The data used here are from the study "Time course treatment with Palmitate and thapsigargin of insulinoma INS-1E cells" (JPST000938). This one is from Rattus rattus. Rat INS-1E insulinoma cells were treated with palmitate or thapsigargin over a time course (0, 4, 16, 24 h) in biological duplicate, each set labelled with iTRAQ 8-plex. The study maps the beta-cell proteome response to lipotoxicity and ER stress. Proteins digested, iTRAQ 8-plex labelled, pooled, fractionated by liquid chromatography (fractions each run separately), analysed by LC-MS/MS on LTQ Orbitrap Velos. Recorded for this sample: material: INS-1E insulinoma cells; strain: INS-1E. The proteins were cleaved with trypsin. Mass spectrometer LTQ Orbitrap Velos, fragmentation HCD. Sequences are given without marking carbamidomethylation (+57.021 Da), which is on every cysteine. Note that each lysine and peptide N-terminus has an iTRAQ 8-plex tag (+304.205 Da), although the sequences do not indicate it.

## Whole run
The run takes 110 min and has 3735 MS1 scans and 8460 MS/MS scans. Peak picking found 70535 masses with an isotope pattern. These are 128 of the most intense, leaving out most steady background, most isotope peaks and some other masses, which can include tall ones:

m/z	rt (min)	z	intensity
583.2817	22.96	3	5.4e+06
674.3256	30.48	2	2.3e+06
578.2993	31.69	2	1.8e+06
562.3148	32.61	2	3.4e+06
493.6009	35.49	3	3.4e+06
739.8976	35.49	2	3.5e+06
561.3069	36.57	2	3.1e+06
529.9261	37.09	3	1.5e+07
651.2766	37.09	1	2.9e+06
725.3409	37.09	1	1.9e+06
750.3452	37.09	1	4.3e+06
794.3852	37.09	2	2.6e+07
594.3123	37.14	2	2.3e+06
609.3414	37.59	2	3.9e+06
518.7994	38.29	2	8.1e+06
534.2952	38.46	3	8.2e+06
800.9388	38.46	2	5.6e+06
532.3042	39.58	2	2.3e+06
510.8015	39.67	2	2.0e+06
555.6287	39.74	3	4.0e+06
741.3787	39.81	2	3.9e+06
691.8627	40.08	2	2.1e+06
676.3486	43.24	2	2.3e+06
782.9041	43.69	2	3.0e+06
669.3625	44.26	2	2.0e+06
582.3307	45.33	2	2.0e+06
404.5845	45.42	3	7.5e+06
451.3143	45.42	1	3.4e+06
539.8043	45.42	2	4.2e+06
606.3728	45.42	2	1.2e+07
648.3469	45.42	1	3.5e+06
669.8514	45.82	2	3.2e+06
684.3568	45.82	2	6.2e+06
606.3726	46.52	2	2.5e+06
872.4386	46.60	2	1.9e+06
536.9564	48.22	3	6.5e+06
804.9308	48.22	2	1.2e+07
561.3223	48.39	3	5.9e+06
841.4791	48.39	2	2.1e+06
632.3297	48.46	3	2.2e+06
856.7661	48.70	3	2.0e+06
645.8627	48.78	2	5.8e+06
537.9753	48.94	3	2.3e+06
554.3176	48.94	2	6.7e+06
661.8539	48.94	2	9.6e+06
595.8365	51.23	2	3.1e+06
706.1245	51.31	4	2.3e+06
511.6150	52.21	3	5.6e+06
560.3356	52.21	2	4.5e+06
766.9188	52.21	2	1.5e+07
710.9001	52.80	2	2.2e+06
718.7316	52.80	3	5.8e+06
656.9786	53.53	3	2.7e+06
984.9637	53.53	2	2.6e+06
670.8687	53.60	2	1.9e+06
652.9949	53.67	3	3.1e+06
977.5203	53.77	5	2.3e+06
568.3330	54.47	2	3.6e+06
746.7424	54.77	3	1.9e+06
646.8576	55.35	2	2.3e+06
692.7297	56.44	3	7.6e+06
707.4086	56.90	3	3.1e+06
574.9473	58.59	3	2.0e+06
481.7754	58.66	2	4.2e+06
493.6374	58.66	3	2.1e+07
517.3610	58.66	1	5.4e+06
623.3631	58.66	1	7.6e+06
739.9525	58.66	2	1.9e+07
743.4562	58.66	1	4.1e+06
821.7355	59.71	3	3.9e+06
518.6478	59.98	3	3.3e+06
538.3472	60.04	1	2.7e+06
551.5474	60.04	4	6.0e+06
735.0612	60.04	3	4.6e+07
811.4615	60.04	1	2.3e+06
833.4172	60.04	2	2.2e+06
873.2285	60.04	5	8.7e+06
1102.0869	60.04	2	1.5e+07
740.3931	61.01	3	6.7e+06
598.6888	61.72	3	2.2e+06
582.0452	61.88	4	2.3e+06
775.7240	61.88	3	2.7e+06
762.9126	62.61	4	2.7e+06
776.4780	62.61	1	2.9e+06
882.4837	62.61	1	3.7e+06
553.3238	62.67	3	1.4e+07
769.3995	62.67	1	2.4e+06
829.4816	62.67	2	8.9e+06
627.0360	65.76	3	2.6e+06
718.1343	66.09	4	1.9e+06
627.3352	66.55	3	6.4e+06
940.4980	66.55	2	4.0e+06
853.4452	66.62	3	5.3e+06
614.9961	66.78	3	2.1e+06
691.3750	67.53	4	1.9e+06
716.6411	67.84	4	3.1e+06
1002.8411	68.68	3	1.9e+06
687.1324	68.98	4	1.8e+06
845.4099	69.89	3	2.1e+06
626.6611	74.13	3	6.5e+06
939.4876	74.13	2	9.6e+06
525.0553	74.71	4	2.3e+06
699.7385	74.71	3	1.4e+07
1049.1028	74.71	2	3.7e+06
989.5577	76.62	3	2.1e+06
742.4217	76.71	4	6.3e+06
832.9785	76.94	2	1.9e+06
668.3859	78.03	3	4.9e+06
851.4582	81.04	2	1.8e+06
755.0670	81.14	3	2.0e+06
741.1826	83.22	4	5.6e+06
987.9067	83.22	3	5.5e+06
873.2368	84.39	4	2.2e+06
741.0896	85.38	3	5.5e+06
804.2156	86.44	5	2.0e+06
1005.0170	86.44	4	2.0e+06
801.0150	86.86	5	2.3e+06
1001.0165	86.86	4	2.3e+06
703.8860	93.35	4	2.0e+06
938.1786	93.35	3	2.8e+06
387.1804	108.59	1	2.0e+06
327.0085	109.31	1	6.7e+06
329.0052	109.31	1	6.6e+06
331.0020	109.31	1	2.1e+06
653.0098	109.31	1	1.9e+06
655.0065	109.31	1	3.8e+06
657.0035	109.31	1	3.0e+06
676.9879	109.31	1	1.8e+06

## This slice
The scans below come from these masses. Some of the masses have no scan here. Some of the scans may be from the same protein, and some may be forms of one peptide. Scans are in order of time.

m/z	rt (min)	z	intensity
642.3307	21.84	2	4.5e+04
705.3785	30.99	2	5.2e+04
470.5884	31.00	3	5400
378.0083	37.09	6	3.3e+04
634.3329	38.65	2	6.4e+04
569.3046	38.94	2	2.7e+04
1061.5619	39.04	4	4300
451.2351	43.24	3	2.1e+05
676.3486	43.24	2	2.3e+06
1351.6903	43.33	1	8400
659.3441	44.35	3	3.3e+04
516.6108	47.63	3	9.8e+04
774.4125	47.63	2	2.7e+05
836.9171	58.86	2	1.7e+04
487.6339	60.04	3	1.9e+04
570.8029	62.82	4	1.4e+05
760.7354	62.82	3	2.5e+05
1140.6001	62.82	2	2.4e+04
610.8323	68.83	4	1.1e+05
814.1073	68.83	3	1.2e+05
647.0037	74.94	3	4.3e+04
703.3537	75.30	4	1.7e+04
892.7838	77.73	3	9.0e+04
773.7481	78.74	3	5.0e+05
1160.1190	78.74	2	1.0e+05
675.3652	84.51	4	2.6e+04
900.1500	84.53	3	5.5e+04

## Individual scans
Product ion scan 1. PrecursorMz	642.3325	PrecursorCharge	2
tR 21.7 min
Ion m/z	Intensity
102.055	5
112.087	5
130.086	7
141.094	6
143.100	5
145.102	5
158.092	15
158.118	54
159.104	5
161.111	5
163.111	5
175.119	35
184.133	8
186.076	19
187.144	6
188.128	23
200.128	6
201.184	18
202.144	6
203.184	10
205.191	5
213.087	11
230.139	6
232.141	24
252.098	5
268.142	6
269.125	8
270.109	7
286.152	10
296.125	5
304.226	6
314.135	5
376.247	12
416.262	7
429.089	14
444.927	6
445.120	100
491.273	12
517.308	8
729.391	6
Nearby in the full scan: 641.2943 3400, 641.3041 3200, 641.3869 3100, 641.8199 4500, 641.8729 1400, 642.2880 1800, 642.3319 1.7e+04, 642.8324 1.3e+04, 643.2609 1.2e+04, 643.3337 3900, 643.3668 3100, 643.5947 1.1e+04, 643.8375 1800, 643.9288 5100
Proposed peptide: ADM[Oxidation]ETLQR
P(correct): 99%
Protein: Threonine--tRNA ligase 1, cytoplasmic (Tars1, Q5XHY5, Rattus norvegicus)
Fragment matches:
175.119: y1
416.262: y3
517.308: y4
376.247: b1
491.273: b2
158.092: y1-NH3
286.152: y2-NH3
729.391: y6-CH4SO
102.055: imm E
112.087: imm R-NH3

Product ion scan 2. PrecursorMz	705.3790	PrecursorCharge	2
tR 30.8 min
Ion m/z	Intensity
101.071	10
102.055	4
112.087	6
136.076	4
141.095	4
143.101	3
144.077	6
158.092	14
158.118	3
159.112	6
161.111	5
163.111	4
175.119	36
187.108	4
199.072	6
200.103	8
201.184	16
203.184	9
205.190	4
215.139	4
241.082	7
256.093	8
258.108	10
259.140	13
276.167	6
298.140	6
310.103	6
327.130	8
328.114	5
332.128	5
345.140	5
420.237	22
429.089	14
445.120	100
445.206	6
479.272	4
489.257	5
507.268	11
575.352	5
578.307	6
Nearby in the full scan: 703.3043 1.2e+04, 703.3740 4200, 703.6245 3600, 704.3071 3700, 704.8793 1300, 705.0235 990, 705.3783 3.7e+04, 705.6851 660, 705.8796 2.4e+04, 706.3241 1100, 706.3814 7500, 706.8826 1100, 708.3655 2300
Proposed peptide: DSAQESVITR
P(correct): 99%
Protein: RAB GTPase activating protein 1-like (Rabgap1l, A0A8I6AXS5, Rattus norvegicus)
Fragment matches:
175.119: y1
276.167: y2
575.352: y5
420.237: b1
507.268: b2
578.307: b3
158.092: y1-NH3
259.140: y2-NH3
489.257: b2-H2O
479.272: a2
327.130: internal-QES-H2O
345.140: internal-QES
101.071: imm Q
102.055: imm E
112.087: imm R-NH3

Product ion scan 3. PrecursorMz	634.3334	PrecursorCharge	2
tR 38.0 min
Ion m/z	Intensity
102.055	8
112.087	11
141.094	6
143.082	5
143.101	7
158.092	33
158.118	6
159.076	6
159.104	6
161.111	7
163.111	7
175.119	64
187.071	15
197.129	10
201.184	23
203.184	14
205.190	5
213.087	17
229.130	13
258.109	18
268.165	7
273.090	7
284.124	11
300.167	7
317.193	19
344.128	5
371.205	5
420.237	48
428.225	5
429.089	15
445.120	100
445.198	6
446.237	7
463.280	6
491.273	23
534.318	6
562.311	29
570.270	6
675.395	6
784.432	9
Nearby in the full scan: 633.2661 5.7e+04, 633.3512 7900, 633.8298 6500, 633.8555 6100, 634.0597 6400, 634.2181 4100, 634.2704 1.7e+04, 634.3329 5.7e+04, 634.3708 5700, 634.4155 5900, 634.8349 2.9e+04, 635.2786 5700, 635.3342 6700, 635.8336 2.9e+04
Proposed peptide: DAALM[Oxidation]EAAR
P(correct): 99%
Protein: Mitochondrial disaggregase (Clpb, Q9WTT2, Rattus norvegicus)
Fragment matches:
175.119: y1
317.193: y3
446.237: y4
420.237: b1
491.273: b2
562.311: b3
675.395: b4
158.092: y1-NH3
229.130: y2-NH3
300.167: y3-NH3
428.225: y4-H2O
784.432: y8-CH4SO
463.280: a2
534.318: a3
143.082: internal-AA
102.055: imm E
112.087: imm R-NH3

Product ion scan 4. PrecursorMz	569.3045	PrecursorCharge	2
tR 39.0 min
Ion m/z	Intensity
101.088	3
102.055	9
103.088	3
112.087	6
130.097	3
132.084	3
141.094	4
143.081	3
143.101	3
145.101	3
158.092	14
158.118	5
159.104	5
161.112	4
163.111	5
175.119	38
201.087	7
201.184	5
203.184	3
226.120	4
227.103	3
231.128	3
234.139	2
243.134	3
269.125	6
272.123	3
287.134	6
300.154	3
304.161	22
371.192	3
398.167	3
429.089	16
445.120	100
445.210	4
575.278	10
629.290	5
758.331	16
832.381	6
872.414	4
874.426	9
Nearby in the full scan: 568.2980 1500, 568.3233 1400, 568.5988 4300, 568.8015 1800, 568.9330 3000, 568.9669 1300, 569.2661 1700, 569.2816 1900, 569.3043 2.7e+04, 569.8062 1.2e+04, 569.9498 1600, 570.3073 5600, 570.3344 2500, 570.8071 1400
Proposed peptide: no reliable match

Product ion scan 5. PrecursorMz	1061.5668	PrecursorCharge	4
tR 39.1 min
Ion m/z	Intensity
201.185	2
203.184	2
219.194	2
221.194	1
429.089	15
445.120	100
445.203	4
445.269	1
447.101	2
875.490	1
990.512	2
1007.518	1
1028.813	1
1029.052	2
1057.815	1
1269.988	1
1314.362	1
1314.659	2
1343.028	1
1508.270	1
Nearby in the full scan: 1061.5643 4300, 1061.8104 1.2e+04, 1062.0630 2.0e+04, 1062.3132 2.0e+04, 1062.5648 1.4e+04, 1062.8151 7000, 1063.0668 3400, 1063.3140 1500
Proposed peptide: no peptide assigned

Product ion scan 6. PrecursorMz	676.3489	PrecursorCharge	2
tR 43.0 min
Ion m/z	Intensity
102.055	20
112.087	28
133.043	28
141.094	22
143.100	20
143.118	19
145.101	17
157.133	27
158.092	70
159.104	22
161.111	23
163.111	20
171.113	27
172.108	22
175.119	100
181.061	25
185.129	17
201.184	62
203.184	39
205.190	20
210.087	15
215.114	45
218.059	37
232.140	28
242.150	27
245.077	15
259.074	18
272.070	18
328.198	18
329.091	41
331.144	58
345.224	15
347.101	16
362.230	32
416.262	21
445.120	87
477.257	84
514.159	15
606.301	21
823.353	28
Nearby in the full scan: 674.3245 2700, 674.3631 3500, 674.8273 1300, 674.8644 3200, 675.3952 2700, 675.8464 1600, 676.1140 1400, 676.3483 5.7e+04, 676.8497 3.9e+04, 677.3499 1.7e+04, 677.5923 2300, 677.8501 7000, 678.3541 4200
Proposed peptide: GDECGLALGR
P(correct): 99%
Protein: Delta-1-pyrroline-5-carboxylate synthase (Aldh18a1, A0A8I6AAN3, Rattus norvegicus)
Fragment matches:
175.119: y1
232.140: y2
345.224: y3
416.262: y4
362.230: b1
477.257: b2
606.301: b3
823.353: b5
158.092: y1-NH3
215.114: y2-NH3
328.198: y3-NH3
242.150: internal-GLA
329.091: internal-ECG-H2O
331.144: internal-CGL
347.101: internal-ECG
102.055: imm E
112.087: imm R-NH3
133.043: imm C(cam)

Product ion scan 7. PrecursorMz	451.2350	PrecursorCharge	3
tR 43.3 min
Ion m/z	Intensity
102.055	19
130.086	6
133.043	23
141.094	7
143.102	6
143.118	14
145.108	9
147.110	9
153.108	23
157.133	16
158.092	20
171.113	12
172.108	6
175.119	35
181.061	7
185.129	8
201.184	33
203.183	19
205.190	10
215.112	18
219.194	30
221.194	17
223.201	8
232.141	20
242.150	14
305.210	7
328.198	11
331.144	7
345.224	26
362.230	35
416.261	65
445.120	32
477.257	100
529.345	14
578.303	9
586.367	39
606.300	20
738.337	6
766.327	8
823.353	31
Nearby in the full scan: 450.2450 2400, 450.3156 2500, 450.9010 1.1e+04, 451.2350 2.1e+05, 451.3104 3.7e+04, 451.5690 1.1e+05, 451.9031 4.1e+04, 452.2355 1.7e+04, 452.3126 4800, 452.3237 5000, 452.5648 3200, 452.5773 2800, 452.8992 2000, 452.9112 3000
The same neutral mass as scan 6, at another charge and at about the same time. Recurring here: scan 6's b1, b2, b3, b5, y1, y2, y3 and y4.
Proposed peptide: GDECGLALGR
P(correct): 99%
Protein: Delta-1-pyrroline-5-carboxylate synthase (Aldh18a1, A0A8I6AAN3, Rattus norvegicus)
Fragment matches:
175.119: y1
232.141: y2
345.224: y3
416.261: y4
529.345: y5
586.367: y6
362.230: b1
477.257: b2
606.300: b3
766.327: b4
823.353: b5
158.092: y1-NH3
215.112: y2-NH3
328.198: y3-NH3
578.303: a3
738.337: a4
143.118: internal-GL-CO
157.133: internal-LA-CO
171.113: internal-GL
185.129: internal-LA
242.150: internal-GLA
331.144: internal-CGL
102.055: imm E
133.043: imm C(cam)
305.210: cleaved tag

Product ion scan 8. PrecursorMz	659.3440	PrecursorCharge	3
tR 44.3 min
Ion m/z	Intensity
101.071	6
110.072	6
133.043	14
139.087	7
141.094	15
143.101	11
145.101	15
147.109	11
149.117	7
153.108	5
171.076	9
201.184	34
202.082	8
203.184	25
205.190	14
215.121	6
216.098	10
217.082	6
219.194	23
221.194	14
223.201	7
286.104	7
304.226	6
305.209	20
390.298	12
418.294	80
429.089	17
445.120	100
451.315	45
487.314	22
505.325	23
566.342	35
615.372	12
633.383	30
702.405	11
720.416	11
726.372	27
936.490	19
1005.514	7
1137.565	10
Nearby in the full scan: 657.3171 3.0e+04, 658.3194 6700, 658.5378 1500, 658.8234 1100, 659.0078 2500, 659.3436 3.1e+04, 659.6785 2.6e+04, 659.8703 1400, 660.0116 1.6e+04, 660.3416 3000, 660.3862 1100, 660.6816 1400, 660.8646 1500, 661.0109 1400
Proposed peptide: LSQSTDSNLCDK
P(correct): 99%
Protein: Armadillo repeat-containing protein 8 (Armc8, F1M943, Rattus norvegicus)
Fragment matches:
451.315: y1
566.342: y2
726.372: y3
418.294: b1
505.325: b2
633.383: b3
720.416: b4
936.490: b6
1137.565: b8
487.314: b2-H2O
615.372: b3-H2O
702.405: b4-H2O
1005.514: b7-H2O
390.298: a1
202.082: internal-SN
216.098: internal-SQ
217.082: internal-TD
101.071: imm Q
133.043: imm C(cam)
305.209: cleaved tag

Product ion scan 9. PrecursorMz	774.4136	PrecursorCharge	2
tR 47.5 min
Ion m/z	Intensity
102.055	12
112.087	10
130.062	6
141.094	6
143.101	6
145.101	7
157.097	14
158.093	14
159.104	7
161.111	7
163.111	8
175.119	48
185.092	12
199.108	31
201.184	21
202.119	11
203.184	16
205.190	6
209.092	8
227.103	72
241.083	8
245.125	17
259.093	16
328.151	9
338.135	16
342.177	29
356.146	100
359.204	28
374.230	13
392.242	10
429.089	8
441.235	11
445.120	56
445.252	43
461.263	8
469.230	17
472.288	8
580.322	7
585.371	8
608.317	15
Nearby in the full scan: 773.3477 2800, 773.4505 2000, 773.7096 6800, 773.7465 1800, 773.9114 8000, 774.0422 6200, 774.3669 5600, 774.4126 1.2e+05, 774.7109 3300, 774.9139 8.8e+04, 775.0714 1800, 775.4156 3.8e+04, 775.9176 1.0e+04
Proposed peptide: SSEPEEIIPSR
P(correct): 99%
Protein: Tyrosine--tRNA ligase, cytoplasmic (Yars1, Q4KM49, Rattus norvegicus)
Fragment matches:
175.119: y1
359.204: y3
472.288: y4
585.371: y5
392.242: b1
608.317: b3
158.093: y1-NH3
245.125: y2-NH3
342.177: y3-NH3
461.263: b2-H2O
580.322: a3
338.135: internal-EPE-H2O
356.146: internal-EPE
469.230: internal-PEEI
102.055: imm E
112.087: imm R-NH3

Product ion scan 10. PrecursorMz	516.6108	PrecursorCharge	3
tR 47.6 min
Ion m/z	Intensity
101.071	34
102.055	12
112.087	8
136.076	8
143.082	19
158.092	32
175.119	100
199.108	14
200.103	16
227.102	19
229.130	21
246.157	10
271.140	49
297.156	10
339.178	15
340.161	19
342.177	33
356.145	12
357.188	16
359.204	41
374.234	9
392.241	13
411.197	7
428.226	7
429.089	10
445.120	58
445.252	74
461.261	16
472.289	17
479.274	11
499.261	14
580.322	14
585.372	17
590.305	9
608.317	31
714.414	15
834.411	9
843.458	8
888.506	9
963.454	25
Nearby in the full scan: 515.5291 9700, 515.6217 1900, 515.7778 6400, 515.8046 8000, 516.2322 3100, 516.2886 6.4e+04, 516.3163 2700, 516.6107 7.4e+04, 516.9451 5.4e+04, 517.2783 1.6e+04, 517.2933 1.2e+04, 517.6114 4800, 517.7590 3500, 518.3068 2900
The same neutral mass as scan 9, in a different charge state and at about the same time. The peaks in common include scan 9's b1, b3, y1, y3, y4 and y5.
Proposed peptide: SSEPEEIIPSR
P(correct): 99%
Protein: Tyrosine--tRNA ligase, cytoplasmic (Yars1, Q4KM49, Rattus norvegicus)
Fragment matches:
175.119: y1
359.204: y3
472.289: y4
585.372: y5
714.414: y6
843.458: y7
357.188: y9^3
392.241: b1
479.274: b2
608.317: b3
834.411: b5
963.454: b6
158.092: y1-NH3
342.177: y3-NH3
461.261: b2-H2O
590.305: b3-H2O
580.322: a3
199.108: internal-EP-CO
227.102: internal-EP
356.145: internal-EPE
102.055: imm E
112.087: imm R-NH3

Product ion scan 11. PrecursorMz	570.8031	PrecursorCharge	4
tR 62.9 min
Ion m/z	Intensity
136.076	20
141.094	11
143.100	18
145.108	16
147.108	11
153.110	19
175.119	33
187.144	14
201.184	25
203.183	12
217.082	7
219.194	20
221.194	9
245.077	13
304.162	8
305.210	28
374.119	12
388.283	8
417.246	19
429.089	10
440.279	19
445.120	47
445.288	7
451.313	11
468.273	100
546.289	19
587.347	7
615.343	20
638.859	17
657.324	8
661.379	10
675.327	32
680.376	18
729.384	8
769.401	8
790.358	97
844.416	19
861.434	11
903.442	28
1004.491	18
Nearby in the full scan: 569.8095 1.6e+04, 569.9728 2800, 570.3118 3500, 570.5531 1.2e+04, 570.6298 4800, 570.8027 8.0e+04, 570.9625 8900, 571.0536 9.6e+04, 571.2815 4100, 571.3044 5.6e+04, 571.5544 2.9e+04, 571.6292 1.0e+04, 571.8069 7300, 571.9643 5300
Proposed peptide: YFNDKTIDEELER
P(correct): 99%
Protein: Thioredoxin-related transmembrane protein 2 (Tmx2, Q5XIK2, Rattus norvegicus)
Fragment matches:
175.119: y1
304.162: y2
417.246: y3
546.289: y4
675.327: y5
790.358: y6
903.442: y7
1004.491: y8
468.273: b1
615.343: b2
729.384: b3
844.416: b4
638.859: b5^2
657.324: y5-H2O
680.376: b6-H2O^2
440.279: a1
587.347: a2
217.082: internal-DE-CO
245.077: internal-DE
374.119: internal-DEE
136.076: imm Y
305.210: cleaved tag

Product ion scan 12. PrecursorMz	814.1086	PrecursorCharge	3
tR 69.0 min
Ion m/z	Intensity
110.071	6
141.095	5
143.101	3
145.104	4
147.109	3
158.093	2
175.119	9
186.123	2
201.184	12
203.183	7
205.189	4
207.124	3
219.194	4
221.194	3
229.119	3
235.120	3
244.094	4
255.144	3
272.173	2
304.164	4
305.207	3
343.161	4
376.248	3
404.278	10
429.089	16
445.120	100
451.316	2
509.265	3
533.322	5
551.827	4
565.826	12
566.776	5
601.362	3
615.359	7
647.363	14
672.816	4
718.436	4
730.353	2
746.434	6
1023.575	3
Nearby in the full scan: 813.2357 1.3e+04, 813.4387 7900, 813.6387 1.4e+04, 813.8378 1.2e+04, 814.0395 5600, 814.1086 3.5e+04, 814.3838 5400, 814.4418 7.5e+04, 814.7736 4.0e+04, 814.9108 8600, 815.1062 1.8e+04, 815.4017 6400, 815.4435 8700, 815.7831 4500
Proposed peptide: VENVLSGLGEDASKEER
P(correct): 90%
Protein: Shroom family member 3 (Shroom3, A0ABK0LXV9, Rattus norvegicus)
Fragment matches:
175.119: y1
304.164: y2
1023.575: y6
404.278: b1
533.322: b2
647.363: b3
746.434: b4
158.093: y1-NH3
718.436: a4
305.207: cleaved tag

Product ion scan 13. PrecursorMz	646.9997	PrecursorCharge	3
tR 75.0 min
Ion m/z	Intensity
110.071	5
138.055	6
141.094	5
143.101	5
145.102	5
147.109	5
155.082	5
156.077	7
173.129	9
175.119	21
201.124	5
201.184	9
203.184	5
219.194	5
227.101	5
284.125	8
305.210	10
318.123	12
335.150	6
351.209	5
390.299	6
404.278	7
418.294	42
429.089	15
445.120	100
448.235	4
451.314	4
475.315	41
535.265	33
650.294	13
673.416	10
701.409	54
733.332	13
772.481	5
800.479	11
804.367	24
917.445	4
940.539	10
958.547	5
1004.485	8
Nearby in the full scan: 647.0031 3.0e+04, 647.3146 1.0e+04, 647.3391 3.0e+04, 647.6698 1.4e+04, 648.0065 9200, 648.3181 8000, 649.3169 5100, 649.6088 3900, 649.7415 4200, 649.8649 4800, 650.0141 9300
Proposed peptide: LGPEVASLAM[Oxidation]DSLCR
P(correct): 99%
Protein: Amine oxidase (Ppox, D3ZVN7, Rattus norvegicus)
Fragment matches:
175.119: y1
335.150: y2
448.235: y3
535.265: y4
650.294: y5
418.294: b1
475.315: b2
701.409: b4
800.479: b5
958.547: b7
318.123: y2-NH3
733.332: y6-CH4SO
804.367: y7-CH4SO
917.445: y8-CH4SO
1004.485: y9-CH4SO
940.539: b7-H2O
390.299: a1
673.416: a4
772.481: a5
155.082: internal-GP
173.129: internal-SL-CO
201.124: internal-SL
227.101: internal-PE
284.125: internal-GPE
305.210: cleaved tag

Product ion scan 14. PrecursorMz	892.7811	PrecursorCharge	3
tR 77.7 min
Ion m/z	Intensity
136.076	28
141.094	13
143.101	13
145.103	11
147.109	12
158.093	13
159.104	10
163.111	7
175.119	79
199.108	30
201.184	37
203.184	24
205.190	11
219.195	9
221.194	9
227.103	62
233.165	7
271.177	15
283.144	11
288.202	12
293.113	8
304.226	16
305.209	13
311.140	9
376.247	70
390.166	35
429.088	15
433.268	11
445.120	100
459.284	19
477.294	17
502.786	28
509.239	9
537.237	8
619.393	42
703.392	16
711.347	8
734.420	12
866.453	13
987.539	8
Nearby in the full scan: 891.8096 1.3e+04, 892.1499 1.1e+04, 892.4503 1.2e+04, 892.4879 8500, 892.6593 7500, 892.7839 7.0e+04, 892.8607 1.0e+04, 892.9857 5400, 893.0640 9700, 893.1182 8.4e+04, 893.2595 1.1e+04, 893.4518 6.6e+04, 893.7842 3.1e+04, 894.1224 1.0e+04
Proposed peptide: ATPEYFLEACADNRDFAILR
P(correct): 99%
Protein: Splicing factor Cactin (Cactin, B2GUU0, Rattus norvegicus)
Fragment matches:
175.119: y1
288.202: y2
619.393: y5
734.420: y6
502.786: y8^2
711.347: y12^2
376.247: b1
477.294: b2
703.392: b4
866.453: b5
158.093: y1-NH3
271.177: y2-NH3
987.539: y8-NH3
459.284: b2-H2O
199.108: internal-TP
227.103: internal-PE
283.144: internal-YF-CO
293.113: internal-EY
311.140: internal-YF
390.166: internal-PEY
537.237: internal-PEYF
136.076: imm Y
305.209: cleaved tag

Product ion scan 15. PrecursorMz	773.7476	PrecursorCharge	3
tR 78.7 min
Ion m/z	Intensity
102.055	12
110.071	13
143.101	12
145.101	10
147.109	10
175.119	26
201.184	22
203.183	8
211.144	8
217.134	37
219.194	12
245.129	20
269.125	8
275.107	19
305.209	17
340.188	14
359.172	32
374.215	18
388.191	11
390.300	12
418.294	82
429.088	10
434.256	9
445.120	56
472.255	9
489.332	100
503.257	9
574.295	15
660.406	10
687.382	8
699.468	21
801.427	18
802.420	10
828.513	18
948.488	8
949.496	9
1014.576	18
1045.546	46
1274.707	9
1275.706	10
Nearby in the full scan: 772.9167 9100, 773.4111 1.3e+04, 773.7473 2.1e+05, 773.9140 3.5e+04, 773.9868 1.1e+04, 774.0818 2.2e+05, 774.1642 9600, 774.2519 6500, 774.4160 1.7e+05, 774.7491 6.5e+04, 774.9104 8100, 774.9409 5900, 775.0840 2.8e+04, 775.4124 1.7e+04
Proposed peptide: IAPLEEGM[Oxidation]LPFNLAEAQR
P(correct): 99%
Protein: Electrogenic aspartate/glutamate antiporter SLC25A13, mitochondrial (Slc25a13, F1LZW6, Rattus norvegicus)
Fragment matches:
175.119: y1
374.215: y3
503.257: y4
574.295: y5
687.382: y6
801.427: y7
948.488: y8
1045.546: y9
418.294: b1
489.332: b2
699.468: b4
828.513: b5
1014.576: b7
1274.707: b9
390.300: a1
211.144: internal-PL
217.134: internal-PF-CO
245.129: internal-PF
340.188: internal-PLE
359.172: internal-PFN
472.255: internal-LPFN
102.055: imm E
305.209: cleaved tag
802.420: y7 iso1
949.496: y8 iso1
1275.706: b9 iso1

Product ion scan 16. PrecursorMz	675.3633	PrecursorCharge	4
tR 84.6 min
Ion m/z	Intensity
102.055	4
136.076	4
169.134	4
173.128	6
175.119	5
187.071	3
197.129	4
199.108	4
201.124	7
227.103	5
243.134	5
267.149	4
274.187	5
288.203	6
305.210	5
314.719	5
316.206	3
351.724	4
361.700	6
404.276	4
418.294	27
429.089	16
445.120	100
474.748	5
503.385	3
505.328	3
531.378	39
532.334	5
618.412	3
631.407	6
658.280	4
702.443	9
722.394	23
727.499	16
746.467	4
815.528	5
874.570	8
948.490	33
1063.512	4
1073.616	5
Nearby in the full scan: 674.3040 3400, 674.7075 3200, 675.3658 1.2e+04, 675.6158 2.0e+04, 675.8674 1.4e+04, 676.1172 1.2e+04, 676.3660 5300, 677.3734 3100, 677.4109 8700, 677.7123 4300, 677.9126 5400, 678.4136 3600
Proposed peptide: LLPVFFGESIEVDPEPAHEIR
P(correct): 90%
Protein: Refilin A (Rflna, A0ABK0M354, Rattus norvegicus)
Fragment matches:
175.119: y1
288.203: y2
722.394: y6
361.700: y6^2
948.490: y8
474.748: y8^2
1063.512: y9
418.294: b1
531.378: b2
727.499: b4
874.570: b5
503.385: a2
169.134: internal-PV-CO
173.128: internal-SI-CO
187.071: internal-GE
197.129: internal-PV
199.108: internal-PE-CO
201.124: internal-SI
227.103: internal-PE
243.134: internal-IE
102.055: imm E
305.210: cleaved tag

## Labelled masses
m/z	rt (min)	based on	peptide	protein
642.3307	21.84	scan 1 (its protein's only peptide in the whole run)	ADM[Oxidation]ETLQR	Tars1 (rests on one peptide)
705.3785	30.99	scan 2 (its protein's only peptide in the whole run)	DSAQESVITR	Rabgap1l (rests on one peptide)
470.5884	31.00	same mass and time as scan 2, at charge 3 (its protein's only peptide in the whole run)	DSAQESVITR	Rabgap1l (rests on one peptide)
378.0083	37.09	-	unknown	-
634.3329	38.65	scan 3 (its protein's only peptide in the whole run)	DAALM[Oxidation]EAAR	Clpb (rests on one peptide)
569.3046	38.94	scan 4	unknown	-
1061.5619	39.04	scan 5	unknown	-
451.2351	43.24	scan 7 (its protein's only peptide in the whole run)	GDECGLALGR	Aldh18a1 (rests on one peptide)
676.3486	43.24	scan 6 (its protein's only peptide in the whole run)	GDECGLALGR	Aldh18a1 (rests on one peptide)
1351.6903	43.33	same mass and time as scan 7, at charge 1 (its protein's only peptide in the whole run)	GDECGLALGR	Aldh18a1 (rests on one peptide)
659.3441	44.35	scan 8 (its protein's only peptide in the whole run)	LSQSTDSNLCDK	Armc8 (rests on one peptide)
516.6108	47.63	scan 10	SSEPEEIIPSR	Yars1
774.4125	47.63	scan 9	SSEPEEIIPSR	Yars1
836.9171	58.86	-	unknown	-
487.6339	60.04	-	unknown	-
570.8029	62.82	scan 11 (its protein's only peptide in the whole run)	YFNDKTIDEELER	Tmx2 (rests on one peptide)
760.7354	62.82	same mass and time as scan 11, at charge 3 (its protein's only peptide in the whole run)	YFNDKTIDEELER	Tmx2 (rests on one peptide)
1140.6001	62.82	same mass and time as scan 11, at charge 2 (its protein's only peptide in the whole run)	YFNDKTIDEELER	Tmx2 (rests on one peptide)
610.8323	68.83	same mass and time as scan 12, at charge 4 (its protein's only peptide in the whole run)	VENVLSGLGEDASKEER	Shroom3 (rests on one peptide)
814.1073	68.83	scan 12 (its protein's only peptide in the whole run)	VENVLSGLGEDASKEER	Shroom3 (rests on one peptide)
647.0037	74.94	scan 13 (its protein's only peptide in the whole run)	LGPEVASLAM[Oxidation]DSLCR	Ppox (rests on one peptide)
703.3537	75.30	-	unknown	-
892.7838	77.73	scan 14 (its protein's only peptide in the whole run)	ATPEYFLEACADNRDFAILR	Cactin (rests on one peptide)
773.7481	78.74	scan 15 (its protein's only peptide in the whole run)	IAPLEEGM[Oxidation]LPFNLAEAQR	Slc25a13 (rests on one peptide)
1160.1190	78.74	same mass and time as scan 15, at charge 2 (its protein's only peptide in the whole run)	IAPLEEGM[Oxidation]LPFNLAEAQR	Slc25a13 (rests on one peptide)
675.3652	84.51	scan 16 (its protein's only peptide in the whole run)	LLPVFFGESIEVDPEPAHEIR	Rflna (rests on one peptide)
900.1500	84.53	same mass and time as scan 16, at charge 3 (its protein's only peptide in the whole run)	LLPVFFGESIEVDPEPAHEIR	Rflna (rests on one peptide)